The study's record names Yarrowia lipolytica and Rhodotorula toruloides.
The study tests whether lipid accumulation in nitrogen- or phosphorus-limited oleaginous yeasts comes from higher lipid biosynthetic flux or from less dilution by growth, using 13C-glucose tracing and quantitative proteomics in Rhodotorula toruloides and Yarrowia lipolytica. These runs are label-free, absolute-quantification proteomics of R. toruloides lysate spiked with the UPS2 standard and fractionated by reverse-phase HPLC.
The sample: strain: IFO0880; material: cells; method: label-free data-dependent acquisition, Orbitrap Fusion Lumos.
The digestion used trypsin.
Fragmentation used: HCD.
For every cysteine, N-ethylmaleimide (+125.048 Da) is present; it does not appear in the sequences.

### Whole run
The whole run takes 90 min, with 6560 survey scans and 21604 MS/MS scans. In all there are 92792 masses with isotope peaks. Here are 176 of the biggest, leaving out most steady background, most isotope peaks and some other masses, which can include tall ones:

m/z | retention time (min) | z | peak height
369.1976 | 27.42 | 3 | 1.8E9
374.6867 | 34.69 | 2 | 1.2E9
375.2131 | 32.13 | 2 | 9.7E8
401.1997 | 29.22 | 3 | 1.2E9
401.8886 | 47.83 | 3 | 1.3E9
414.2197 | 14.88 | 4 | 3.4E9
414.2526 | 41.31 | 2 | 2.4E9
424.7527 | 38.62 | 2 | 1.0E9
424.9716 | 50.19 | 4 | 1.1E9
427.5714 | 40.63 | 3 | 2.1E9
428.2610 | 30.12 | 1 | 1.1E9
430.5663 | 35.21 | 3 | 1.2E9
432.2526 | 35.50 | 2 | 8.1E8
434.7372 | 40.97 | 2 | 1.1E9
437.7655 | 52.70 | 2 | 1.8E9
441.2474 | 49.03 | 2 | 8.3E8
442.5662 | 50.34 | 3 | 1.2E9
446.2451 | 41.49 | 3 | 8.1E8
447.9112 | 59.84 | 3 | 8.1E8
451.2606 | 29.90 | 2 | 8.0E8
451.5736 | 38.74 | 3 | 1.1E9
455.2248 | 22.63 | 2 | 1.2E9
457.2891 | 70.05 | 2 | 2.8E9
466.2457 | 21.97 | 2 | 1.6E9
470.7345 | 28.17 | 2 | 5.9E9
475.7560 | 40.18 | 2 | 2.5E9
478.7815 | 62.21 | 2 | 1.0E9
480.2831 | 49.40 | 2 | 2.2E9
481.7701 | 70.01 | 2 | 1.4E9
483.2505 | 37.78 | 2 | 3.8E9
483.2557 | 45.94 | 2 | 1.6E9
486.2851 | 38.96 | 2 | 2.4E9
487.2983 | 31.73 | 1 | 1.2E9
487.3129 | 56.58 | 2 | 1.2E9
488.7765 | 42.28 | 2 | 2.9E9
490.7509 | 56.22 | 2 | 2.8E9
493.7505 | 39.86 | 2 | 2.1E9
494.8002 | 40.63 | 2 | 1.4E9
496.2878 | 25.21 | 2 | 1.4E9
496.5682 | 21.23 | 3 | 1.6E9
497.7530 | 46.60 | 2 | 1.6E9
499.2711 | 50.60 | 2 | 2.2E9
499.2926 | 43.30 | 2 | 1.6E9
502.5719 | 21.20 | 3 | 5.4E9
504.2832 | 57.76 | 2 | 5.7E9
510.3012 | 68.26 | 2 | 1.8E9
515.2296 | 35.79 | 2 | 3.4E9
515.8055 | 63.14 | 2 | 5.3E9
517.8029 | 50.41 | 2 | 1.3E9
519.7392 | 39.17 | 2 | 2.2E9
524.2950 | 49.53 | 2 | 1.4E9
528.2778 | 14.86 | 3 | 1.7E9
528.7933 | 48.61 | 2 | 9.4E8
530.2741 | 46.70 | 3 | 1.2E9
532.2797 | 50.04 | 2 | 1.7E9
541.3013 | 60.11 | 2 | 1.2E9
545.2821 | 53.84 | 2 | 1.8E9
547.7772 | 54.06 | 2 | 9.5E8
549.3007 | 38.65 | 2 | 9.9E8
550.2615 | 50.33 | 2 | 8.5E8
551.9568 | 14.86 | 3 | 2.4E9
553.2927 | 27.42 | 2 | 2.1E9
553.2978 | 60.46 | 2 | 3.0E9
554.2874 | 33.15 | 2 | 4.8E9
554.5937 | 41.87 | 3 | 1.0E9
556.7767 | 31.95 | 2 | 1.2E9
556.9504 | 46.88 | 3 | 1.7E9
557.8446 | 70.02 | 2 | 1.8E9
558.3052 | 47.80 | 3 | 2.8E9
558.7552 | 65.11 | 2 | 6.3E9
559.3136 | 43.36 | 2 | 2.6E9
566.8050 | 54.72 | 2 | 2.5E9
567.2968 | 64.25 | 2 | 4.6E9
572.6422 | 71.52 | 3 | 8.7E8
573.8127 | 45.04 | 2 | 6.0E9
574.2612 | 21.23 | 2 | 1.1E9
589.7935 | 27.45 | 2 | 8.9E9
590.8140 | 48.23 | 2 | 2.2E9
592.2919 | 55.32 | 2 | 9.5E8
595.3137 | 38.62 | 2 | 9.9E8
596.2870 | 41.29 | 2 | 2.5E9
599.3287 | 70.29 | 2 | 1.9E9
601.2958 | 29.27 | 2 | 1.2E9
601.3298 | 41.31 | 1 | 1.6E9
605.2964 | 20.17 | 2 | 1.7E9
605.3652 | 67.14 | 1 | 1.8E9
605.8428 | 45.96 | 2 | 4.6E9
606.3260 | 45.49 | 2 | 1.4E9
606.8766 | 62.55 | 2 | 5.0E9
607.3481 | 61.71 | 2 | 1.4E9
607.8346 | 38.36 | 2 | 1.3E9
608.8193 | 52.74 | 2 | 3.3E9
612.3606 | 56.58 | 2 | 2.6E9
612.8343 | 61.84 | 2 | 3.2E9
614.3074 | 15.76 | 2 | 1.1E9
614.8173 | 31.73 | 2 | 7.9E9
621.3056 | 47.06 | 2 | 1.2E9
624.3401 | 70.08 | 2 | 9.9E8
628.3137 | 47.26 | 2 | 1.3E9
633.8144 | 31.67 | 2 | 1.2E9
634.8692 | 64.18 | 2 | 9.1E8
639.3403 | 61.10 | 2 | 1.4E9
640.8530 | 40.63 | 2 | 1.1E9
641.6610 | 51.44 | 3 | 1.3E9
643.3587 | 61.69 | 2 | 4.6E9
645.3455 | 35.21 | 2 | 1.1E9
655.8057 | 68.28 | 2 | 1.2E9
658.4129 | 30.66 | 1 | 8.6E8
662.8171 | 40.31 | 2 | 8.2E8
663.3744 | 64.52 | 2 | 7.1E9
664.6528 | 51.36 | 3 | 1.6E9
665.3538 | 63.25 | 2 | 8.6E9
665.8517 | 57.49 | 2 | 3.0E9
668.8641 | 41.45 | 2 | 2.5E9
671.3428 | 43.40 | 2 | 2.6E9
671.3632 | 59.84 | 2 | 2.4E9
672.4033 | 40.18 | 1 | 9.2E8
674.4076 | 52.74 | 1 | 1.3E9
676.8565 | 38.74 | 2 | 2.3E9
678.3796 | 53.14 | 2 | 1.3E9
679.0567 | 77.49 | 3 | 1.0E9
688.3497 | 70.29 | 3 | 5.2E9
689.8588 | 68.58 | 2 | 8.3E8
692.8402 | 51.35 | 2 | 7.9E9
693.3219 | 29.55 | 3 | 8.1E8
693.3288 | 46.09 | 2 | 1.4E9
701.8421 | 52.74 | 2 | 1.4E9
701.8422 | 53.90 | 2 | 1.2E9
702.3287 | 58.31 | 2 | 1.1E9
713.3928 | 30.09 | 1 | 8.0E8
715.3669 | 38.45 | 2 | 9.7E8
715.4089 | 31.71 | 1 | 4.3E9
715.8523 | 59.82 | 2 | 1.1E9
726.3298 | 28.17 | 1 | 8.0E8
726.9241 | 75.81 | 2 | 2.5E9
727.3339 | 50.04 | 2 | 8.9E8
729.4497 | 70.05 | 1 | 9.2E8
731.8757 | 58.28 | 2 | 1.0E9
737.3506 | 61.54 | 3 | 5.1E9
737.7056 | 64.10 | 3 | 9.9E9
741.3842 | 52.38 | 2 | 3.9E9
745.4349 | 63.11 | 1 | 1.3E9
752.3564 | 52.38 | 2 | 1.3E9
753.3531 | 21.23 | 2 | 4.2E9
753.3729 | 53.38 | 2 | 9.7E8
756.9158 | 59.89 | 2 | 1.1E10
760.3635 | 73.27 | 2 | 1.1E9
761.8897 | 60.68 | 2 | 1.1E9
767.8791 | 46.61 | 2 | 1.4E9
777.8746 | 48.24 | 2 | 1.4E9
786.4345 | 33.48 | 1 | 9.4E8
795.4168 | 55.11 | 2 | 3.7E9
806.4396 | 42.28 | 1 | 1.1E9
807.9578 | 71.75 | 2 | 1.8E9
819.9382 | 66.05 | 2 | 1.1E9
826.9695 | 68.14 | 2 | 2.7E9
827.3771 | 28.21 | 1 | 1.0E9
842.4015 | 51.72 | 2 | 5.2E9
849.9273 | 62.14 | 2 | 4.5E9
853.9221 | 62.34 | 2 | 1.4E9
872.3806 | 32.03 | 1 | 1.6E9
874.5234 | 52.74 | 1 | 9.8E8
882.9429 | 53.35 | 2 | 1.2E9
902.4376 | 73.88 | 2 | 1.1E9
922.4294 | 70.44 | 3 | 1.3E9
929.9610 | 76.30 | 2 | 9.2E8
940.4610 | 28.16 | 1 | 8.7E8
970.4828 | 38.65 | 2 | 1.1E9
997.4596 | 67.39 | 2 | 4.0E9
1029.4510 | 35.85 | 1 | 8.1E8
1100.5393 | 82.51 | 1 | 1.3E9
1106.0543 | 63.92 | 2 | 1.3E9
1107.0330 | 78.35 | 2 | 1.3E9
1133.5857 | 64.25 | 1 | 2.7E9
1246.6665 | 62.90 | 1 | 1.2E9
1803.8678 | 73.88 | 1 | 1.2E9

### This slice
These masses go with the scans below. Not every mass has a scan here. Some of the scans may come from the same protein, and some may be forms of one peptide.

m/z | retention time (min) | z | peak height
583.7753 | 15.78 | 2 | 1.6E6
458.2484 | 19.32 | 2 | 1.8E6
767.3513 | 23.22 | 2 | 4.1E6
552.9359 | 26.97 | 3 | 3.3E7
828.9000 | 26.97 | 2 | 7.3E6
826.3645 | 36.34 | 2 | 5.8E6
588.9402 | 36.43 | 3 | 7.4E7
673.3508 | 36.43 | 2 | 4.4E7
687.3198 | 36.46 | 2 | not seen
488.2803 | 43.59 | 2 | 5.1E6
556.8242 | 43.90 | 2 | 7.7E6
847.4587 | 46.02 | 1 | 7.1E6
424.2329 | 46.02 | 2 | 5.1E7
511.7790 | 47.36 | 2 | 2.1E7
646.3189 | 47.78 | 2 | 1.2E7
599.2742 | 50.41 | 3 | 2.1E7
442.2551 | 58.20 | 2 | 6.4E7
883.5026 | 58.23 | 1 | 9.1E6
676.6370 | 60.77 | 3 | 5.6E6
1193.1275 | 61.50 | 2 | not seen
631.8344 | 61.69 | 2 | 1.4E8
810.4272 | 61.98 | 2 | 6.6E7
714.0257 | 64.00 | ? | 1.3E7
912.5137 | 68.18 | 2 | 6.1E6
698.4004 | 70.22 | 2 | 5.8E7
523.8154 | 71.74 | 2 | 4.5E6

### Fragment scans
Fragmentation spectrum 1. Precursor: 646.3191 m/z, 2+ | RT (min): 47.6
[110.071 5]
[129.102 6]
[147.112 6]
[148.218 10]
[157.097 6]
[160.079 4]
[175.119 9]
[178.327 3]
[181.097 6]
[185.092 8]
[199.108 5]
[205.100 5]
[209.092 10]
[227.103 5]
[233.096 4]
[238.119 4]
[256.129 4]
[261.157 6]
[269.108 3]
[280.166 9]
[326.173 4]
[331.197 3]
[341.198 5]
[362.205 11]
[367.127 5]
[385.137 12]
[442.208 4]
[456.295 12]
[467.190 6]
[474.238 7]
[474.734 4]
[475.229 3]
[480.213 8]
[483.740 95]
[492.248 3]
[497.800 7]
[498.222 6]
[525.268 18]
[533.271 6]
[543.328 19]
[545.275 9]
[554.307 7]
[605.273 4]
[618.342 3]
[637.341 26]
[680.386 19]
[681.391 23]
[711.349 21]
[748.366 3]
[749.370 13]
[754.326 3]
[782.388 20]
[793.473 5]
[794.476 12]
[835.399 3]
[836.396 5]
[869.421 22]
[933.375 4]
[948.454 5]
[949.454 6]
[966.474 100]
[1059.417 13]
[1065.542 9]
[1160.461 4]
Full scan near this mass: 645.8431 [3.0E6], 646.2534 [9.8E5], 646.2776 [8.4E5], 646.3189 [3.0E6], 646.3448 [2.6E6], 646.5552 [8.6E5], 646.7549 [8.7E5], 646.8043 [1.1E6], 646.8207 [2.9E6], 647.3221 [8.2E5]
Proposed peptide: EPVPSAWYTNK
ID confidence: confident
Source protein: Proteophosphoglycan ppg4 (AAT19DRAFT_16727, A0A2T0A478)
Annotation:
mz,ion
147.11,y1
261.16,y2
362.21,y3
525.27,y4
711.35,y5
782.39,y6
869.42,y7
966.47,y8
483.74,y8 2+
1065.54,y9
533.27,y9 2+
227.10,b2
326.17,b3
129.10,y1-H2O
948.45,y8-H2O
949.45,y8-NH3
474.73,y8-H2O 2+
475.23,y8-NH3 2+
209.09,b2-H2O
492.25,b5-H2O
749.37,b7-H2O
199.11,a2
157.10,int PS-CO
185.09,int PS
238.12,int PSA-H2O
256.13,int PSA
442.21,int PSAW
605.27,int PSAWY

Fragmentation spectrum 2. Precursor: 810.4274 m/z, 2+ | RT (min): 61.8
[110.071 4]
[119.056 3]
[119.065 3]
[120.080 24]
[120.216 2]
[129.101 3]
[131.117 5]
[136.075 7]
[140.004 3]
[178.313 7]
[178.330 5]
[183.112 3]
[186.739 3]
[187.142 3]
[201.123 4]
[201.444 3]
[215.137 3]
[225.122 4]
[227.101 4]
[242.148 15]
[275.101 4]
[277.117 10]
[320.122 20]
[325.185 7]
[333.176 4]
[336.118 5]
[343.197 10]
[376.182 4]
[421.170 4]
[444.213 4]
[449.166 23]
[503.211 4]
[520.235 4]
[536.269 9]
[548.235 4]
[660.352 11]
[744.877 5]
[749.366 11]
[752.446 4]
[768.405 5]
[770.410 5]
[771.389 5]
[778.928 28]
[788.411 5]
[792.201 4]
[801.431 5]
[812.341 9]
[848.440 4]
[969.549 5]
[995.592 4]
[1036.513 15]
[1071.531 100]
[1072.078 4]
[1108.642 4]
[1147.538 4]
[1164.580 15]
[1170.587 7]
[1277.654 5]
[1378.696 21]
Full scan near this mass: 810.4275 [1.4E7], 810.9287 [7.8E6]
Proposed peptide: IQTLQSTVSSLEADK
ID confidence: confident
Source protein: BY PROTMAP: gi|472585579|gb|EMS23130.1| nucleoprotein TPR [Rhodosporidium toruloides NP11] gi|647400737|emb|CDR46462.1| RHTO0S12e04720g1_1 [Rhodosporidium toruloides] (FGENESH: predicted gene_14.70, A0A0K3CLX6)
Annotation:
mz,ion
333.18,y3
749.37,y7
848.44,y8
1036.51,y10
1164.58,y11
1277.65,y12
1378.70,y13
242.15,b2
343.20,b3
129.10,y1-H2O
1147.54,y11-NH3
744.88,y14-H2O 2+
225.12,b2-NH3
325.19,b3-H2O

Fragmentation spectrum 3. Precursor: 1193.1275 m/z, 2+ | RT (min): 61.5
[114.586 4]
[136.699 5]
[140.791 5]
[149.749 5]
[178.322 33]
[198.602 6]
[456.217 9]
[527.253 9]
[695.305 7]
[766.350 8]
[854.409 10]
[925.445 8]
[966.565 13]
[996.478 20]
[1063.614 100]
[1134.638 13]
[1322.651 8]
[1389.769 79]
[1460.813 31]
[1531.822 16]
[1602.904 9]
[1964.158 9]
Proposed peptide: AQQQANAAAAAPSAAPPPNIDAIVK
ID confidence: probable
Source protein: BY PROTMAP: gi|472585579|gb|EMS23130.1| nucleoprotein TPR [Rhodosporidium toruloides NP11] gi|647400737|emb|CDR46462.1| RHTO0S12e04720g1_1 [Rhodosporidium toruloides] (FGENESH: predicted gene_14.70, A0A0K3CLX6)
Annotation:
mz,ion
966.57,y9
1063.61,y10
1134.64,y11
1389.77,y14
1460.81,y15
1531.82,y16
1602.90,y17
456.22,b4
527.25,b5
854.41,b9
925.45,b10
996.48,b11
1322.65,b15
695.31,b7-NH3
766.35,b8-NH3

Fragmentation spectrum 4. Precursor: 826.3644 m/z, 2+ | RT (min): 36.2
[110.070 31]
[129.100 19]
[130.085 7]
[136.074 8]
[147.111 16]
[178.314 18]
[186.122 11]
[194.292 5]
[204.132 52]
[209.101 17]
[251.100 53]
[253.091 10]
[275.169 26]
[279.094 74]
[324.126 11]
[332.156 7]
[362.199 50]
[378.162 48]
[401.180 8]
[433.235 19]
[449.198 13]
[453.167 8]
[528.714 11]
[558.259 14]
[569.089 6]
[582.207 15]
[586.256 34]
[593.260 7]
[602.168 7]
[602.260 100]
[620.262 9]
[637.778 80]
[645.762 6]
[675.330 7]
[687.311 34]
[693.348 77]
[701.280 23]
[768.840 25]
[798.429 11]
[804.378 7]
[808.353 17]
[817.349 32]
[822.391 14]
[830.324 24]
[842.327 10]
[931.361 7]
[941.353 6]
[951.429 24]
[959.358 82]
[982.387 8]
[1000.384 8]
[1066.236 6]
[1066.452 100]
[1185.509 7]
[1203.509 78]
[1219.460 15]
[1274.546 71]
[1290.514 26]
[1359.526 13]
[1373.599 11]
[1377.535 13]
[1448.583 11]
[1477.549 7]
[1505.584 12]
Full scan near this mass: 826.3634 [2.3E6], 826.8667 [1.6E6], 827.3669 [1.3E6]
Proposed peptide: DYVAHDEEPYASAGK
ID confidence: confident
Source protein: choline-phosphate cytidylyltransferase (FGENESH: predicted gene_13.90, A0A0K3CL76)
Annotation:
mz,ion
147.11,y1
204.13,y2
275.17,y3
362.20,y4
433.24,y5
693.35,y7
822.39,y8
951.43,y9
1066.45,y10
1203.51,y11
602.26,y11 2+
1274.55,y12
637.78,y12 2+
687.31,y13 2+
768.84,y14 2+
279.09,b2
378.16,b3
449.20,b4
586.26,b5
701.28,b6
830.32,b7
959.36,b8
528.71,b9 2+
1290.51,b11
645.76,b11 2+
1377.54,b12
1448.58,b13
1505.58,b14
129.10,y1-H2O
130.09,y1-NH3
186.12,y2-H2O
675.33,y7-H2O
804.38,y8-H2O
1185.51,y11-H2O
593.26,y11-H2O 2+
941.35,b8-H2O
1359.53,b12-H2O
251.10,a2
558.26,a5
817.35,prec-H2O 2+
209.10,int AH
253.09,int HD
324.13,int AHD
332.16,int PYA
453.17,int AHDE
110.07,imm(H)
136.07,imm(Y)

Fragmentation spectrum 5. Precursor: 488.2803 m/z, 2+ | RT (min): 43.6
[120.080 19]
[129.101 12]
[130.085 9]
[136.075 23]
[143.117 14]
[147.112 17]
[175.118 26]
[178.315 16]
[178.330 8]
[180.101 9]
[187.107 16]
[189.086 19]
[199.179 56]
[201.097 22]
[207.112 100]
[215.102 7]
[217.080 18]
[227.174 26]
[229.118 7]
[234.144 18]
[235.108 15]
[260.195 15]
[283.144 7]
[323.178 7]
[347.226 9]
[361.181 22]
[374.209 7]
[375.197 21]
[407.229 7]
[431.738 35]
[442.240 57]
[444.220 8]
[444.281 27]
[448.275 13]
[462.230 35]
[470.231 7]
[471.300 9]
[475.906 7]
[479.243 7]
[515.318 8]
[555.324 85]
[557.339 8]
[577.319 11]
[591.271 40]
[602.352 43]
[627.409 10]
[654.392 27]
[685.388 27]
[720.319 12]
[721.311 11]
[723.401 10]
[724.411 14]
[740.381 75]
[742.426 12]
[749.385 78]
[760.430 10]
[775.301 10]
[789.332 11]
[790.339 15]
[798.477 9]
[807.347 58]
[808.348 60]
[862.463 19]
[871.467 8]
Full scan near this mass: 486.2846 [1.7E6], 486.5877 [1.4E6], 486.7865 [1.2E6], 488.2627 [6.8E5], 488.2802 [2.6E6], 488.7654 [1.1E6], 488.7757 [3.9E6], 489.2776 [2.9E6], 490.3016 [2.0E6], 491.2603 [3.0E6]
Proposed peptide: ILM(ox)SAPLSK
ID confidence: confident
Source protein: FGENESH: predicted gene_6.423 protein (FGENESH: predicted gene_6.423, A0A0K3CGG8)
Annotation:
mz,ion
147.11,y1
234.14,y2
347.23,y3
444.28,y4
515.32,y5
602.35,y6
749.39,y7
375.20,y7 2+
862.46,y8
431.74,y8 2+
227.17,b2
374.21,b3
742.43,b7
129.10,y1-H2O
130.09,y1-NH3
685.39,y7-CH4SO
724.41,b7-H2O
199.18,a2

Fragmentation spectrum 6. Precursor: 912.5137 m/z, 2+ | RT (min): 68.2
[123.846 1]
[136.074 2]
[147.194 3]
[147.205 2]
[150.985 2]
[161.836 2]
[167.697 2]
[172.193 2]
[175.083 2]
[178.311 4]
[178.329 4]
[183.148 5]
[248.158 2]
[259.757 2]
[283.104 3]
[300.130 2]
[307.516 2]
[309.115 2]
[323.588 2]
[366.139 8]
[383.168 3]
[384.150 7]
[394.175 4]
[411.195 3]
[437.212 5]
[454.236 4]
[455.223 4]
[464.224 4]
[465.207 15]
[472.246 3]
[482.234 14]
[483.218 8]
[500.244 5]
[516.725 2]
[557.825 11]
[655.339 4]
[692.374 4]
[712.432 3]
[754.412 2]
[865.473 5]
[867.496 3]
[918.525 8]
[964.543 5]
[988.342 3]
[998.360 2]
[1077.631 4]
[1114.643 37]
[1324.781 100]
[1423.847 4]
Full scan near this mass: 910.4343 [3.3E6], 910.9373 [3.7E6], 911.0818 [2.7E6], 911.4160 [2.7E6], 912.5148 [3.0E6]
Proposed peptide: GNGATVPIPVSASNVVITK
ID confidence: probable
Source protein: FGENESH: predicted gene_6.423 protein (FGENESH: predicted gene_6.423, A0A0K3CGG8)
Annotation:
mz,ion
248.16,y2
918.53,y9
1114.64,y11
557.83,y11 2+
1324.78,y13
1423.85,y14
712.43,y14 2+
300.13,b4
500.24,b6
283.10,b4-NH3
383.17,b5-H2O
384.15,b5-NH3
482.23,b6-H2O
483.22,b6-NH3
692.37,b8-H2O

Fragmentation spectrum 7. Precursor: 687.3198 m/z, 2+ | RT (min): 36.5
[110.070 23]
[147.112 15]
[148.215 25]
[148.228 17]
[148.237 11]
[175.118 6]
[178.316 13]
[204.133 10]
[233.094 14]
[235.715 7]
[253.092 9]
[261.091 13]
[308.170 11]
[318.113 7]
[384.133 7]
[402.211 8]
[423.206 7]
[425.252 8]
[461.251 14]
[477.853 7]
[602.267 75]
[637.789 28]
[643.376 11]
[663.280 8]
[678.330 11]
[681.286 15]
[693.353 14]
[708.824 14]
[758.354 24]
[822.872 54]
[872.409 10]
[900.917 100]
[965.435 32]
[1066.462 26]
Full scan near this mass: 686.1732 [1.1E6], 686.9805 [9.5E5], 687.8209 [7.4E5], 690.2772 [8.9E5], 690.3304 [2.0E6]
Compared with scan 4, the neutral mass is about 278.09 Da lighter. The peaks in common include that scan's y1, y2, y7, y10, y11 2+ and y12 2+. Moved by the same mass: scan 4's b5 to 308.17 (b3 here), b8 to 681.29 (b6 here).
Proposed peptide: VAHDEEPYASAGK
ID confidence: confident
Source protein: choline-phosphate cytidylyltransferase (FGENESH: predicted gene_13.90, A0A0K3CL76)
Annotation:
mz,ion
147.11,y1
204.13,y2
693.35,y7
1066.46,y10
602.27,y11 2+
637.79,y12 2+
308.17,b3
681.29,b6
663.28,b6-H2O
110.07,imm(H)

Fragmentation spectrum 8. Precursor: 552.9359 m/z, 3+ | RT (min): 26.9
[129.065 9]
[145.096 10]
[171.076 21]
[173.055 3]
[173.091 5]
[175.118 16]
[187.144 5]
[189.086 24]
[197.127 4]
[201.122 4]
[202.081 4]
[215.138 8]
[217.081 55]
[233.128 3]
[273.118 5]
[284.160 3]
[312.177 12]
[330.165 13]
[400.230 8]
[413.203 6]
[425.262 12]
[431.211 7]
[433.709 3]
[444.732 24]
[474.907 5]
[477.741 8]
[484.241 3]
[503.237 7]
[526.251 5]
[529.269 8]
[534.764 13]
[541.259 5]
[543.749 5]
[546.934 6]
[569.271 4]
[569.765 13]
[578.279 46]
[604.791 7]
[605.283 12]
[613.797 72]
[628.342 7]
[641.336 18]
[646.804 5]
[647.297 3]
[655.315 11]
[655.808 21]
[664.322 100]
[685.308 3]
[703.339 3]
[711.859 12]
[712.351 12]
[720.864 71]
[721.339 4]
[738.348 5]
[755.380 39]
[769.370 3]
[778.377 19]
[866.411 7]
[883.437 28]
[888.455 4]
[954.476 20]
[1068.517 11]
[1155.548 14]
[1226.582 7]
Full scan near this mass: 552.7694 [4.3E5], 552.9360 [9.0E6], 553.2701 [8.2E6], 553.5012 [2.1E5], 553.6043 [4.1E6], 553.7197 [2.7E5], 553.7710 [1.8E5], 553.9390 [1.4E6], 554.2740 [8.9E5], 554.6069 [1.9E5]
Proposed peptide: TDLTASNAQNSELHR
ID confidence: confident
Source protein: BY PROTMAP: gi|472585579|gb|EMS23130.1| nucleoprotein TPR [Rhodosporidium toruloides NP11] gi|647400737|emb|CDR46462.1| RHTO0S12e04720g1_1 [Rhodosporidium toruloides] (FGENESH: predicted gene_14.70, A0A0K3CLX6)
Annotation:
mz,ion
175.12,y1
312.18,y2
425.26,y3
641.34,y5
755.38,y6
883.44,y7
954.48,y8
477.74,y8 2+
1068.52,y9
534.76,y9 2+
1155.55,y10
578.28,y10 2+
1226.58,y11
613.80,y11 2+
664.32,y12 2+
720.86,y13 2+
778.38,y14 2+
217.08,b2
330.17,b3
431.21,b4
738.35,y6-NH3
866.41,y7-NH3
433.71,y7-NH3 2+
526.25,y9-NH3 2+
569.27,y10-H2O 2+
569.77,y10-NH3 2+
604.79,y11-H2O 2+
605.28,y11-NH3 2+
655.32,y12-H2O 2+
655.81,y12-NH3 2+
711.86,y13-H2O 2+
712.35,y13-NH3 2+
769.37,y14-H2O 2+
413.20,b4-H2O
484.24,b5-H2O
685.31,b7-H2O
189.09,a2
546.93,prec-H2O 3+
145.10,int TA-CO
173.09,int TA
187.14,int LT-CO
197.13,int LT-H2O
202.08,int SN
215.14,int LT
273.12,int ASN
Likely also present: ESPYVEPAGR, charge 2, m/z 552.77; its peaks: y4 400.23, y5 529.27, y6 628.34, y8 888.46

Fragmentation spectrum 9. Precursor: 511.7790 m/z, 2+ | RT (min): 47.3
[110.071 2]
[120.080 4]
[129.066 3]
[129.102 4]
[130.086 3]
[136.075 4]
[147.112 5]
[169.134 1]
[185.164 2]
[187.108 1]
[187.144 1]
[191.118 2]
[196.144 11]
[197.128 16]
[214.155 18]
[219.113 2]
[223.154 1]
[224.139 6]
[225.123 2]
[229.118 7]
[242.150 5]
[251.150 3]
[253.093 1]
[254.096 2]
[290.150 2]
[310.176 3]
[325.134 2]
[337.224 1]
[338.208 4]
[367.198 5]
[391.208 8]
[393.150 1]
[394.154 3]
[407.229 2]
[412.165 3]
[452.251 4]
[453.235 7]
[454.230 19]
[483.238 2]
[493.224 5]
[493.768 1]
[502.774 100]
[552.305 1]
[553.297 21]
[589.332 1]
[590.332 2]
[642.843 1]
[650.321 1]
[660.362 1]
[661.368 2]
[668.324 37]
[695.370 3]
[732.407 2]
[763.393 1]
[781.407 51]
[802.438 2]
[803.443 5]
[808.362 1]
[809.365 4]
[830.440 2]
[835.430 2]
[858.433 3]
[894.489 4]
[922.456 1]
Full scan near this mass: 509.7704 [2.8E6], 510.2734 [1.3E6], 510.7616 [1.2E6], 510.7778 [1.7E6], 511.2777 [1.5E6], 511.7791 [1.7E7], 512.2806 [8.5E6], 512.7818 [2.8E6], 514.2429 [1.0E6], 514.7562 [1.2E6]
Proposed peptide: QILDVSGYK
ID confidence: confident
Source protein: Cysteine-rich PDZ-binding protein (FGENESH: predicted gene_6.55, A0A061BJB9)
Annotation:
mz,ion
147.11,y1
310.18,y2
367.20,y3
454.23,y4
553.30,y5
668.32,y6
781.41,y7
391.21,y7 2+
894.49,y8
242.15,b2
129.10,y1-H2O
130.09,y1-NH3
763.39,y7-H2O
224.14,b2-H2O
225.12,b2-NH3
337.22,b3-H2O
338.21,b3-NH3
452.25,b4-H2O
453.24,b4-NH3
552.31,b5-NH3
695.37,b7-H2O
858.43,b8-H2O
214.16,a2
502.77,prec-H2O 2+
187.11,int VS
229.12,int LD
136.08,imm(Y)

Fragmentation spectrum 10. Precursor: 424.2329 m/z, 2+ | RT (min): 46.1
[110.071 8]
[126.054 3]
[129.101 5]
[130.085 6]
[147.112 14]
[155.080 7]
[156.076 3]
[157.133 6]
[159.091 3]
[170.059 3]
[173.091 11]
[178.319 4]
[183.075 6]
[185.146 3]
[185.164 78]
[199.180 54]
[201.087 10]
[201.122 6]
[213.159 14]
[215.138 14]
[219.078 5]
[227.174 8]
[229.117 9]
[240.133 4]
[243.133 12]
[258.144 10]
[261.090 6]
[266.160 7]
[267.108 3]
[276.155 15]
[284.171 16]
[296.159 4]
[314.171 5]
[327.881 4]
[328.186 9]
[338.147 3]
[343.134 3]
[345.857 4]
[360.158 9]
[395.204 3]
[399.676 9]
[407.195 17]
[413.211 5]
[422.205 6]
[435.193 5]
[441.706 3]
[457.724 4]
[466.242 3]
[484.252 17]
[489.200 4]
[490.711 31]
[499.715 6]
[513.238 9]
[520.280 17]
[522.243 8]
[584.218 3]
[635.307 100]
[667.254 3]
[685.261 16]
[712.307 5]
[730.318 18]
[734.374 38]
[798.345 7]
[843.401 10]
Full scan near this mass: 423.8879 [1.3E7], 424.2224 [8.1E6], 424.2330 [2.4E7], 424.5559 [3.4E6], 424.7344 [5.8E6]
Proposed peptide: LVDLMEK
ID confidence: confident
Source protein: BY PROTMAP: gi|472585579|gb|EMS23130.1| nucleoprotein TPR [Rhodosporidium toruloides NP11] gi|647400737|emb|CDR46462.1| RHTO0S12e04720g1_1 [Rhodosporidium toruloides] (FGENESH: predicted gene_14.70, A0A0K3CLX6)
Annotation:
mz,ion
147.11,y1
276.16,y2
407.20,y3
520.28,y4
635.31,y5
734.37,y6
213.16,b2
328.19,b3
129.10,y1-H2O
130.09,y1-NH3
258.14,y2-H2O
185.16,a2
201.12,int DL-CO
229.12,int DL
261.09,int ME
360.16,int DLM
489.20,int DLME

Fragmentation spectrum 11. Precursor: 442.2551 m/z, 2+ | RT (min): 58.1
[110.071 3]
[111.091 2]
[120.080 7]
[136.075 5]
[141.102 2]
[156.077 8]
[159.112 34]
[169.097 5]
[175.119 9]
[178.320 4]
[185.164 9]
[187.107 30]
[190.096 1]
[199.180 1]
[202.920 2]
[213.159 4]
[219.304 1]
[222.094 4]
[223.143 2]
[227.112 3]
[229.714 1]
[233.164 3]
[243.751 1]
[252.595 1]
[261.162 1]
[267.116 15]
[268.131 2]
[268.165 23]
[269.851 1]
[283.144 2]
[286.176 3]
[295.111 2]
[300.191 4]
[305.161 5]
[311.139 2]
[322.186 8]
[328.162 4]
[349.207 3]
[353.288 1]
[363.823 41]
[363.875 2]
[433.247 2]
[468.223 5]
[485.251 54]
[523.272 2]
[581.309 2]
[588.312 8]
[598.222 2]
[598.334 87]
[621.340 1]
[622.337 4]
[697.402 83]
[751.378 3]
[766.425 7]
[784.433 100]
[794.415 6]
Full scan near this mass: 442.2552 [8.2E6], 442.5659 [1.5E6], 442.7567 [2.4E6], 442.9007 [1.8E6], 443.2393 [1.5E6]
Proposed peptide: VSVLYFR
ID confidence: confident
Source protein: RHTO0S04e09208g1_1 (RHTO0S_04e09208g, A0A061ARI3)
Annotation:
mz,ion
175.12,y1
322.19,y2
485.25,y3
598.33,y4
697.40,y5
349.21,y5 2+
784.43,y6
187.11,b2
286.18,b3
305.16,y2-NH3
468.22,y3-NH3
581.31,y4-NH3
766.43,y6-H2O
169.10,b2-H2O
268.17,b3-H2O
159.11,a2
433.25,prec-H2O 2+
185.16,int VL-CO
213.16,int VL
283.14,int YF-CO
300.19,int SVL
311.14,int YF
120.08,imm(F)
136.08,imm(Y)

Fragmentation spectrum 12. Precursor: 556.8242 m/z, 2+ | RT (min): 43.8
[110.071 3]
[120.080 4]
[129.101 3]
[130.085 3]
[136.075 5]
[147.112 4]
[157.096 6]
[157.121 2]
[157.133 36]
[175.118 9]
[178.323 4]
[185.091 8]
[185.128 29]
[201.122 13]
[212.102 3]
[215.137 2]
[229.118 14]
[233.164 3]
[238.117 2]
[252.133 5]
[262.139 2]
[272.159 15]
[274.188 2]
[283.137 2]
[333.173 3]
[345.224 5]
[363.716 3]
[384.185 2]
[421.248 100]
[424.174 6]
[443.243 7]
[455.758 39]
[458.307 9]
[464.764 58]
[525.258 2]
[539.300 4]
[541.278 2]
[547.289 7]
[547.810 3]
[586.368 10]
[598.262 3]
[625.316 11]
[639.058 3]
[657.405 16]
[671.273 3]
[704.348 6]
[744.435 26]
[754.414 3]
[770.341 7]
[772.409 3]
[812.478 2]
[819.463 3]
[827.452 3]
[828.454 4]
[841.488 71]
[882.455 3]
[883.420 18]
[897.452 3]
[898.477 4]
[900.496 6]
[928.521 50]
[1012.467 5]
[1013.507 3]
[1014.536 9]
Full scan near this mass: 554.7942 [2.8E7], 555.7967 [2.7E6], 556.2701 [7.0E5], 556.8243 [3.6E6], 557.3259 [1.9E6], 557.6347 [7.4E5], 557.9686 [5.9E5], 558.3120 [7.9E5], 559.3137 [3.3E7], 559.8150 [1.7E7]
Proposed peptide: ALSPSAQLAVR
ID confidence: confident
Source protein: BY PROTMAP: gi|472585579|gb|EMS23130.1| nucleoprotein TPR [Rhodosporidium toruloides NP11] gi|647400737|emb|CDR46462.1| RHTO0S12e04720g1_1 [Rhodosporidium toruloides] (FGENESH: predicted gene_14.70, A0A0K3CLX6)
Annotation:
mz,ion
175.12,y1
274.19,y2
345.22,y3
458.31,y4
586.37,y5
657.41,y6
744.44,y7
841.49,y8
421.25,y8 2+
928.52,y9
464.76,y9 2+
185.13,b2
272.16,b3
363.72,y7-H2O 2+
455.76,y9-H2O 2+
157.13,a2
157.10,int SP-CO
185.09,int SP
201.12,int LS
384.19,int PSAQ

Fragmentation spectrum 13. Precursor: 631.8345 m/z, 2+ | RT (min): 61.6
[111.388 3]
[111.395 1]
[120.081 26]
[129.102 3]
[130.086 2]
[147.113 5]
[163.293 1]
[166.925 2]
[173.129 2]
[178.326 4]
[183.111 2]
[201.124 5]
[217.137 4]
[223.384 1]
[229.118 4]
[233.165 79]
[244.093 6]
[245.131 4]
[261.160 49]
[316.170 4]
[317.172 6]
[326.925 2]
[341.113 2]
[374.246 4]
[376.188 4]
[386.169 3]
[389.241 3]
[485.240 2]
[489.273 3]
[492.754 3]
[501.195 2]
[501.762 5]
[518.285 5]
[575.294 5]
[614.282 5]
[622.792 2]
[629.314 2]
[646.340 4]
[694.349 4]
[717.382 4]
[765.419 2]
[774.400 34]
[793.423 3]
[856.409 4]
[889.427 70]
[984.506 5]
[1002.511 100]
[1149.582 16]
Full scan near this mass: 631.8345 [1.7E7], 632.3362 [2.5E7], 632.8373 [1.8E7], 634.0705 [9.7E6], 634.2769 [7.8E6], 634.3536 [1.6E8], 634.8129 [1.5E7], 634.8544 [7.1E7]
Proposed peptide: LFLDGAQELEK
ID confidence: confident
Source protein: Proteophosphoglycan ppg4 (AAT19DRAFT_16727, A0A2T0A478)
Annotation:
mz,ion
147.11,y1
389.24,y3
518.29,y4
646.34,y5
717.38,y6
774.40,y7
889.43,y8
1002.51,y9
501.76,y9 2+
1149.58,y10
575.29,y10 2+
261.16,b2
374.25,b3
489.27,b4
129.10,y1-H2O
130.09,y1-NH3
629.31,y5-NH3
984.51,y9-H2O
492.75,y9-H2O 2+
233.17,a2
201.12,int LD-CO
229.12,int LD
244.09,int DGA
376.19,int FLD
386.17,int GAQE
120.08,imm(F)

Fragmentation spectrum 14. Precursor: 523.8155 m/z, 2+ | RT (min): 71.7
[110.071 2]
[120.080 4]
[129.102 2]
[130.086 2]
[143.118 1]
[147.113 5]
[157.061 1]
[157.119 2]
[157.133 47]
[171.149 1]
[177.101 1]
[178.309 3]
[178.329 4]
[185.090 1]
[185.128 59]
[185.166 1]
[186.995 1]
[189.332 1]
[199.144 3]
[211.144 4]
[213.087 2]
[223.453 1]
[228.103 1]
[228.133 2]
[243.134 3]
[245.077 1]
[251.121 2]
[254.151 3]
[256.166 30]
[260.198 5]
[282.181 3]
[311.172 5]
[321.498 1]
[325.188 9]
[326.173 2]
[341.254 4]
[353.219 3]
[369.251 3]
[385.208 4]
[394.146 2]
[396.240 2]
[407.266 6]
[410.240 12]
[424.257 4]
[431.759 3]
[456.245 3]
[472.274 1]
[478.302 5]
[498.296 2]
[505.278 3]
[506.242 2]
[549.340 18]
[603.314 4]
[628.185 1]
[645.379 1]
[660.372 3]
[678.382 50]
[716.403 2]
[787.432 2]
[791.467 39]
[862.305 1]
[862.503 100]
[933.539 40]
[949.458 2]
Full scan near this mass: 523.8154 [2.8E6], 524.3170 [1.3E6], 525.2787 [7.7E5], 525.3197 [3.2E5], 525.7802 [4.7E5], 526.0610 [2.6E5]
Proposed peptide: LAALEAAFLK
ID confidence: confident
Source protein: BY PROTMAP: gi|472584660|gb|EMS22246.1| BUD22 family protein [Rhodosporidium toruloides NP11] gi|647399234|emb|CDR43799.1| RHTO0S08e05886g1_1 [Rhodosporidium toruloides] (FGENESH: predicted gene_5.497, A0A0K3CIN3)
Annotation:
mz,ion
147.11,y1
260.20,y2
407.27,y3
478.30,y4
549.34,y5
678.38,y6
791.47,y7
396.24,y7 2+
862.50,y8
431.76,y8 2+
933.54,y9
185.13,b2
256.17,b3
369.25,b4
498.30,b5
787.43,b8
129.10,y1-H2O
130.09,y1-NH3
660.37,y6-H2O
157.13,a2
341.25,a4
243.13,int LE
385.21,int AALE
120.08,imm(F)

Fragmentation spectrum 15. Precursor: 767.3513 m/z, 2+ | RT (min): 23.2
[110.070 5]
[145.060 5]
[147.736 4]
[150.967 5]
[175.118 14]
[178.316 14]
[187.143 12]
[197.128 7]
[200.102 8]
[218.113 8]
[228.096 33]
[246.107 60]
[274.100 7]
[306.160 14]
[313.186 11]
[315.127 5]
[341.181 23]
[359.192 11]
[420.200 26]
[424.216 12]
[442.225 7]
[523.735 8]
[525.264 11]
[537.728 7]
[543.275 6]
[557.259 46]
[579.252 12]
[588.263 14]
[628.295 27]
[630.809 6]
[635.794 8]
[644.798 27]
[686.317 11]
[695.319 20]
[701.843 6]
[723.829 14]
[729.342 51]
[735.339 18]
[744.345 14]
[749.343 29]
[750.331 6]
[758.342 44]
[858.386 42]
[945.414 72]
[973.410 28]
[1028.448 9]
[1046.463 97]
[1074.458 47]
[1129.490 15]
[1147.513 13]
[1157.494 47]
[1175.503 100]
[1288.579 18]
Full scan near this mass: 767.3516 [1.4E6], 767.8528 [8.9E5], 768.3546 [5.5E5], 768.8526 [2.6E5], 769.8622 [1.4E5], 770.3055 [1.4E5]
Proposed peptide: no confident match

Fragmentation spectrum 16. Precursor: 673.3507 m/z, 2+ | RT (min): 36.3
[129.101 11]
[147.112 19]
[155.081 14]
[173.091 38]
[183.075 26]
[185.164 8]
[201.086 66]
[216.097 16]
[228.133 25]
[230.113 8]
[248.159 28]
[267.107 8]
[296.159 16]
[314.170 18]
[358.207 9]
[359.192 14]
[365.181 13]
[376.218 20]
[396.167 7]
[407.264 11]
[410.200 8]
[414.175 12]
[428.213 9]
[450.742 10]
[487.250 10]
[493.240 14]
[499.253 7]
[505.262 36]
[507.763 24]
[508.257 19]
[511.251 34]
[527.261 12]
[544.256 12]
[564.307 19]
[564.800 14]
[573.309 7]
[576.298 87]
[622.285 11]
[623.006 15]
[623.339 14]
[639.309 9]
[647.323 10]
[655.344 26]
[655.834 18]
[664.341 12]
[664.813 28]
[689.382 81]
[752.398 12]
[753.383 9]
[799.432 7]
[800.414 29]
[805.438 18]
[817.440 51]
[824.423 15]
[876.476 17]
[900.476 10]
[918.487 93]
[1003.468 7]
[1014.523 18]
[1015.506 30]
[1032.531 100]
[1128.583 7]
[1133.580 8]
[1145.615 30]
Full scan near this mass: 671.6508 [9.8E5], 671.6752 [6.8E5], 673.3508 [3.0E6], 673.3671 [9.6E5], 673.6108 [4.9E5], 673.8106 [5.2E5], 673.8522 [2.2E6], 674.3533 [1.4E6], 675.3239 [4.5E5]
Proposed peptide: EALNTQLAEQTK
ID confidence: confident
Source protein: BY PROTMAP: gi|472585579|gb|EMS23130.1| nucleoprotein TPR [Rhodosporidium toruloides NP11] gi|647400737|emb|CDR46462.1| RHTO0S12e04720g1_1 [Rhodosporidium toruloides] (FGENESH: predicted gene_14.70, A0A0K3CLX6)
Annotation:
mz,ion
147.11,y1
248.16,y2
376.22,y3
505.26,y4
576.30,y5
689.38,y6
817.44,y7
918.49,y8
1032.53,y9
1145.62,y10
573.31,y10 2+
201.09,b2
314.17,b3
428.21,b4
129.10,y1-H2O
358.21,y3-H2O
359.19,y3-NH3
487.25,y4-H2O
799.43,y7-H2O
800.41,y7-NH3
900.48,y8-H2O
450.74,y8-H2O 2+
1014.52,y9-H2O
1015.51,y9-NH3
507.76,y9-H2O 2+
508.26,y9-NH3 2+
1128.58,y10-NH3
564.31,y10-H2O 2+
564.80,y10-NH3 2+
183.08,b2-H2O
296.16,b3-H2O
410.20,b4-H2O
511.25,b5-H2O
639.31,b6-H2O
752.40,b7-H2O
753.38,b7-NH3
173.09,a2
664.34,prec-H2O 2+
216.10,int NT
228.13,int LN
230.11,int TQ

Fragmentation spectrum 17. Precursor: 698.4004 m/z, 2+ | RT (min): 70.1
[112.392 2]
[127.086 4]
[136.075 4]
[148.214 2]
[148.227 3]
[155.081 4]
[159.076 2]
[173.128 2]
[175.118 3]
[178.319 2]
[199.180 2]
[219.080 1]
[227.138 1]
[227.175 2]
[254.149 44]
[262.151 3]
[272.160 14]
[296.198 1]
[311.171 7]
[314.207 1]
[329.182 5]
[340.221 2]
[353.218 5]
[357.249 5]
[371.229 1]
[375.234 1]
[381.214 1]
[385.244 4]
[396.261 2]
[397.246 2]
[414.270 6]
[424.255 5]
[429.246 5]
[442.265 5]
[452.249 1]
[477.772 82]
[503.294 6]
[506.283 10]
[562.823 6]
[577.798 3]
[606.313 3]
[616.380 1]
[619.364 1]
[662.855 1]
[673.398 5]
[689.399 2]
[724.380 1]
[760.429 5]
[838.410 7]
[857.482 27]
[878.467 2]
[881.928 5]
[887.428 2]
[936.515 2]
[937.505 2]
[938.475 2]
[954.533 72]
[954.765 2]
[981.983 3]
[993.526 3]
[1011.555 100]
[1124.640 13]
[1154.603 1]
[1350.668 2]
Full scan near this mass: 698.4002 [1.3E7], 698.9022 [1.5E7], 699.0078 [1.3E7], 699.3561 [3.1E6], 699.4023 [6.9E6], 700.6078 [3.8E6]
Proposed peptide: ASLLGPPSGLGALSR
ID confidence: confident
Source protein: Mannose-6-phosphate isomerase (FGENESH: predicted gene_9.255, A0A0K3CJB9)
Annotation:
mz,ion
175.12,y1
262.15,y2
375.23,y3
503.29,y5
616.38,y6
673.40,y7
760.43,y8
857.48,y9
429.25,y9 2+
954.53,y10
477.77,y10 2+
1011.56,y11
506.28,y11 2+
1124.64,y12
562.82,y12 2+
619.36,y13 2+
159.08,b2
272.16,b3
385.24,b4
442.27,b5
936.52,y10-H2O
937.51,y10-NH3
254.15,b3-H2O
424.26,b5-H2O
357.25,a4
414.27,a5
689.40,prec-H2O 2+
127.09,int GP-CO
155.08,int GP
199.18,int LL-CO
227.18,int LL
296.20,int SLL-H2O
314.21,int SLL
329.18,int GALS
371.23,int SLLG
452.25,int PPSGL

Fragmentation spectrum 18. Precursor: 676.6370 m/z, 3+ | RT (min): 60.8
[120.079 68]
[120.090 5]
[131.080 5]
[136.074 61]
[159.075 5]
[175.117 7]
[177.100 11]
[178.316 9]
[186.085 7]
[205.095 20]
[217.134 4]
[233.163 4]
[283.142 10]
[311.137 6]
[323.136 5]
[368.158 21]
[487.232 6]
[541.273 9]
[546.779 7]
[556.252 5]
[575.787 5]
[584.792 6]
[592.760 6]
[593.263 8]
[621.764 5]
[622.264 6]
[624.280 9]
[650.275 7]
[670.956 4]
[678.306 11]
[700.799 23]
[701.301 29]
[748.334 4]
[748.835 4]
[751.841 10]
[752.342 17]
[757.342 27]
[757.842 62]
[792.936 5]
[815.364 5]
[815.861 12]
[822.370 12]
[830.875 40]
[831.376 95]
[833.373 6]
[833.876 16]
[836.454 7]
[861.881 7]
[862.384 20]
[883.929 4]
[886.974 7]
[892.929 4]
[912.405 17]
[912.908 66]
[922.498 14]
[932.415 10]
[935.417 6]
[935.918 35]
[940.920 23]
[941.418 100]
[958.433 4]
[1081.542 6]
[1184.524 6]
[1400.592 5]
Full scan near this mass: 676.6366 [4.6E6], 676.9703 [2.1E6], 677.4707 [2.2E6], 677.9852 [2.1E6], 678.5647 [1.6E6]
Proposed peptide: unidentified

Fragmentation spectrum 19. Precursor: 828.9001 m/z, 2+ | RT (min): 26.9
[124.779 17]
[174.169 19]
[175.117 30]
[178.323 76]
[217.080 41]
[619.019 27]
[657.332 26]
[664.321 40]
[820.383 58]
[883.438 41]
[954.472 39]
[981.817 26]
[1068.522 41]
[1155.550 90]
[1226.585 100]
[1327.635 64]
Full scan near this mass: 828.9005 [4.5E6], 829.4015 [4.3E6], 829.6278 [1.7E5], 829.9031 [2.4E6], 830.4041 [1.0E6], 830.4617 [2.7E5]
Same neutral mass as scan 8, in a different charge state and at about the same time. The peaks in common include scan 8's b2, y1, y7, y8, y9, y10, y11 and y12 2+.
Proposed peptide: TDLTASNAQNSELHR
ID confidence: confident
Source protein: BY PROTMAP: gi|472585579|gb|EMS23130.1| nucleoprotein TPR [Rhodosporidium toruloides NP11] gi|647400737|emb|CDR46462.1| RHTO0S12e04720g1_1 [Rhodosporidium toruloides] (FGENESH: predicted gene_14.70, A0A0K3CLX6)
Annotation:
mz,ion
175.12,y1
883.44,y7
954.47,y8
1068.52,y9
1155.55,y10
1226.59,y11
1327.64,y12
664.32,y12 2+
217.08,b2
820.38,prec-NH3 2+

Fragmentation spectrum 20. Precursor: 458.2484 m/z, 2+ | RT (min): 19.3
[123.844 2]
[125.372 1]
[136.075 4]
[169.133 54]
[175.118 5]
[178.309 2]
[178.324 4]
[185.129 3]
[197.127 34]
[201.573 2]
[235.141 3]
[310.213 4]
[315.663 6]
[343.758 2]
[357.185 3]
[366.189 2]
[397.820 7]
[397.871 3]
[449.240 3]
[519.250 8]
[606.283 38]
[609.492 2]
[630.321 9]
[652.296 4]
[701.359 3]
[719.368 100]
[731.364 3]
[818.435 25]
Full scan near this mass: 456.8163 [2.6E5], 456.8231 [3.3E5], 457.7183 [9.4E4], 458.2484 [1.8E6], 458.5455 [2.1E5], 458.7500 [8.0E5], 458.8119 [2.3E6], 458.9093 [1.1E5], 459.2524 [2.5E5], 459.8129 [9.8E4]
Proposed peptide: PVLSSQER
ID confidence: confident
Source protein: choline-phosphate cytidylyltransferase (FGENESH: predicted gene_13.90, A0A0K3CL76)
Annotation:
mz,ion
175.12,y1
519.25,y4
606.28,y5
719.37,y6
818.44,y7
197.13,b2
310.21,b3
701.36,y6-H2O
169.13,a2
449.24,prec-H2O 2+

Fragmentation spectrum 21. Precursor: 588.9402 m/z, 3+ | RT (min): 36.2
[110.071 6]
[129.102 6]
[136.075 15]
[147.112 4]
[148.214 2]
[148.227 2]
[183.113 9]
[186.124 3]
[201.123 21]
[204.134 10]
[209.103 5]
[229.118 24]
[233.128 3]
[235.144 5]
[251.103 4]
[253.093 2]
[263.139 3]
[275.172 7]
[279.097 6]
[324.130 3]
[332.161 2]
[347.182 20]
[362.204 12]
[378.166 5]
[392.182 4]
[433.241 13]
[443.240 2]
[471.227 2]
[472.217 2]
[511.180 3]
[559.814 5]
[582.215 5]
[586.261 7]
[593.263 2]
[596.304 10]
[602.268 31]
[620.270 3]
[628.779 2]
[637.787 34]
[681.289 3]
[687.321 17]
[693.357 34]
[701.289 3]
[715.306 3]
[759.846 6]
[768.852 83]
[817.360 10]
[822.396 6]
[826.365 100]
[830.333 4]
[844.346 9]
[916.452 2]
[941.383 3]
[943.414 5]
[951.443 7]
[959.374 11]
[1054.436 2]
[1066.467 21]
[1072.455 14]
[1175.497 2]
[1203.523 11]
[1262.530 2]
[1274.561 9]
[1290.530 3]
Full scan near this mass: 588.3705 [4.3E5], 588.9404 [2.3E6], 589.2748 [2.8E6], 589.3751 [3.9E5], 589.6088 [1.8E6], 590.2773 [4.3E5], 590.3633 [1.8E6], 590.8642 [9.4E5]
Against scan 4, the neutral mass is about 113.08 Da heavier. Recurring here: that scan's y9, y10, y11, y11 2+, y12, y12 2+, y13 2+ and y14 2+. Shifted by that mass: that scan's b2 to 392.18 (b3 here), b7 to 943.41 (b8 here), b8 to 1072.46 (b9 here).
Proposed peptide: IDYVAHDEEPYASAGK
ID confidence: confident
Source protein: choline-phosphate cytidylyltransferase (FGENESH: predicted gene_13.90, A0A0K3CL76)
Annotation:
mz,ion
147.11,y1
204.13,y2
275.17,y3
362.20,y4
433.24,y5
596.30,y6
693.36,y7
347.18,y7 2+
822.40,y8
951.44,y9
1066.47,y10
1203.52,y11
602.27,y11 2+
1274.56,y12
637.79,y12 2+
687.32,y13 2+
768.85,y14 2+
826.37,y15 2+
229.12,b2
392.18,b3
943.41,b8
472.22,b8 2+
1072.46,b9
129.10,y1-H2O
186.12,y2-H2O
593.26,y11-H2O 2+
628.78,y12-H2O 2+
759.85,y14-H2O 2+
817.36,y15-H2O 2+
201.12,a2
209.10,int AH
235.14,int YV-CO
251.10,int DY-CO
253.09,int HD
263.14,int YV
279.10,int DY
324.13,int AHD
332.16,int PYA
378.17,int DYV
511.18,int HDEE
110.07,imm(H)
136.08,imm(Y)

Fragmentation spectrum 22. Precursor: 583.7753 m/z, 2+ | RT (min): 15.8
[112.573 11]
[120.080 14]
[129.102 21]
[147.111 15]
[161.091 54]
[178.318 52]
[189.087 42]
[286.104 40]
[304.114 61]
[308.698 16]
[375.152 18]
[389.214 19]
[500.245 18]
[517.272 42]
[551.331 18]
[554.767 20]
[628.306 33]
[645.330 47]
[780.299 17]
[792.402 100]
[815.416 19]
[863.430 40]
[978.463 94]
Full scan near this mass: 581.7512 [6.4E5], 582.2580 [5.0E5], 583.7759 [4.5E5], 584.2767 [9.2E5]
Proposed peptide: TSDAFQQQNK
ID confidence: confident
Source protein: BY PROTMAP: gi|472584660|gb|EMS22246.1| BUD22 family protein [Rhodosporidium toruloides NP11] gi|647399234|emb|CDR43799.1| RHTO0S08e05886g1_1 [Rhodosporidium toruloides] (FGENESH: predicted gene_5.497, A0A0K3CIN3)
Annotation:
mz,ion
147.11,y1
389.21,y3
517.27,y4
645.33,y5
792.40,y6
863.43,y7
978.46,y8
189.09,b2
304.11,b3
375.15,b4
129.10,y1-H2O
500.25,y4-NH3
628.31,y5-NH3
286.10,b3-H2O
161.09,a2
120.08,imm(F)

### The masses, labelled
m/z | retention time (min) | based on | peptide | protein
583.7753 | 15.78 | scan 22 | TSDAFQQQNK | BY PROTMAP: gi|472584660|gb|EMS22246.1| BUD22 family protein [Rhodosporidium toruloides NP11] gi|647399234|emb|CDR43799.1| RHTO0S08e05886g1_1 [Rhodosporidium toruloides] (A0A0K3CIN3)
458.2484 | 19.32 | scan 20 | PVLSSQER | choline-phosphate cytidylyltransferase (A0A0K3CL76)
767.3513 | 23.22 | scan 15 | unassigned | -
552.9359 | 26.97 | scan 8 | TDLTASNAQNSELHR | BY PROTMAP: gi|472585579|gb|EMS23130.1| nucleoprotein TPR [Rhodosporidium toruloides NP11] gi|647400737|emb|CDR46462.1| RHTO0S12e04720g1_1 [Rhodosporidium toruloides] (A0A0K3CLX6)
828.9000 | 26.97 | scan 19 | TDLTASNAQNSELHR | BY PROTMAP: gi|472585579|gb|EMS23130.1| nucleoprotein TPR [Rhodosporidium toruloides NP11] gi|647400737|emb|CDR46462.1| RHTO0S12e04720g1_1 [Rhodosporidium toruloides] (A0A0K3CLX6)
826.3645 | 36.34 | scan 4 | DYVAHDEEPYASAGK | choline-phosphate cytidylyltransferase (A0A0K3CL76)
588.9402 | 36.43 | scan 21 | IDYVAHDEEPYASAGK | choline-phosphate cytidylyltransferase (A0A0K3CL76)
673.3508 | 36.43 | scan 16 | EALNTQLAEQTK | BY PROTMAP: gi|472585579|gb|EMS23130.1| nucleoprotein TPR [Rhodosporidium toruloides NP11] gi|647400737|emb|CDR46462.1| RHTO0S12e04720g1_1 [Rhodosporidium toruloides] (A0A0K3CLX6)
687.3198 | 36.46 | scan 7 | VAHDEEPYASAGK | choline-phosphate cytidylyltransferase (A0A0K3CL76)
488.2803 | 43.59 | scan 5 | ILM(ox)SAPLSK | FGENESH: predicted gene_6.423 protein (A0A0K3CGG8)
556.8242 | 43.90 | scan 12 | ALSPSAQLAVR | BY PROTMAP: gi|472585579|gb|EMS23130.1| nucleoprotein TPR [Rhodosporidium toruloides NP11] gi|647400737|emb|CDR46462.1| RHTO0S12e04720g1_1 [Rhodosporidium toruloides] (A0A0K3CLX6)
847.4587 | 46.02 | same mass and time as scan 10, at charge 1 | LVDLMEK | BY PROTMAP: gi|472585579|gb|EMS23130.1| nucleoprotein TPR [Rhodosporidium toruloides NP11] gi|647400737|emb|CDR46462.1| RHTO0S12e04720g1_1 [Rhodosporidium toruloides] (A0A0K3CLX6)
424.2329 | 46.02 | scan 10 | LVDLMEK | BY PROTMAP: gi|472585579|gb|EMS23130.1| nucleoprotein TPR [Rhodosporidium toruloides NP11] gi|647400737|emb|CDR46462.1| RHTO0S12e04720g1_1 [Rhodosporidium toruloides] (A0A0K3CLX6)
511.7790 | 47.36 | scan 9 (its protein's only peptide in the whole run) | QILDVSGYK | Cysteine-rich PDZ-binding protein (A0A061BJB9) (rests on one peptide)
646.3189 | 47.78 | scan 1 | EPVPSAWYTNK | Proteophosphoglycan ppg4 (A0A2T0A478)
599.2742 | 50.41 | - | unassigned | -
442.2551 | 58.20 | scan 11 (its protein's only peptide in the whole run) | VSVLYFR | RHTO0S04e09208g1_1 (A0A061ARI3) (rests on one peptide)
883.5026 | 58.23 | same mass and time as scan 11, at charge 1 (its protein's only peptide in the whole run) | VSVLYFR | RHTO0S04e09208g1_1 (A0A061ARI3) (rests on one peptide)
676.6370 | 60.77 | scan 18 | unassigned | -
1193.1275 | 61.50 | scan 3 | AQQQANAAAAAPSAAPPPNIDAIVK | BY PROTMAP: gi|472585579|gb|EMS23130.1| nucleoprotein TPR [Rhodosporidium toruloides NP11] gi|647400737|emb|CDR46462.1| RHTO0S12e04720g1_1 [Rhodosporidium toruloides] (A0A0K3CLX6)
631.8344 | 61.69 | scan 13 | LFLDGAQELEK | Proteophosphoglycan ppg4 (A0A2T0A478)
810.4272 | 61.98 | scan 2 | IQTLQSTVSSLEADK | BY PROTMAP: gi|472585579|gb|EMS23130.1| nucleoprotein TPR [Rhodosporidium toruloides NP11] gi|647400737|emb|CDR46462.1| RHTO0S12e04720g1_1 [Rhodosporidium toruloides] (A0A0K3CLX6)
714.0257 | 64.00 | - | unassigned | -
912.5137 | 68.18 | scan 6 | GNGATVPIPVSASNVVITK | FGENESH: predicted gene_6.423 protein (A0A0K3CGG8)
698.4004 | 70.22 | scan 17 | ASLLGPPSGLGALSR | Mannose-6-phosphate isomerase (A0A0K3CJB9)
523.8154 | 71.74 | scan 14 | LAALEAAFLK | BY PROTMAP: gi|472584660|gb|EMS22246.1| BUD22 family protein [Rhodosporidium toruloides NP11] gi|647399234|emb|CDR43799.1| RHTO0S08e05886g1_1 [Rhodosporidium toruloides] (A0A0K3CIN3)

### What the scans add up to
- Scans 1 and 13: 2 peptides of Proteophosphoglycan ppg4 (AAT19DRAFT_16727, A0A2T0A478). These scans cover residues 167-177 and 393-403 of its 509 residues.
- Scans 2, 3, 8, 10, 12, 16 and 19: 6 peptides of BY PROTMAP: gi|472585579|gb|EMS23130.1| nucleoprotein TPR [Rhodosporidium toruloides NP11] gi|647400737|emb|CDR46462.1| RHTO0S12e04720g1_1 [Rhodosporidium toruloides] (FGENESH: predicted gene_14.70, A0A0K3CLX6). These scans cover residues 160-174, 265-271, 358-368, 988-1002, 1363-1374 and 1688-1712 of its 1950 residues.
- Scans 4, 7, 20 and 21: 4 peptides of choline-phosphate cytidylyltransferase (FGENESH: predicted gene_13.90, A0A0K3CL76). These scans cover residues 290-297 and 328-343 of its 419 residues.
- Scans 5 and 6: 2 peptides of FGENESH: predicted gene_6.423 protein (FGENESH: predicted gene_6.423, A0A0K3CGG8). These scans cover residues 25-33 and 86-104 of its 765 residues.
- Scans 14 and 22: 2 peptides of BY PROTMAP: gi|472584660|gb|EMS22246.1| BUD22 family protein [Rhodosporidium toruloides NP11] gi|647399234|emb|CDR43799.1| RHTO0S08e05886g1_1 [Rhodosporidium toruloides] (FGENESH: predicted gene_5.497, A0A0K3CIN3). These scans cover residues 10-19 and 276-285 of its 596 residues.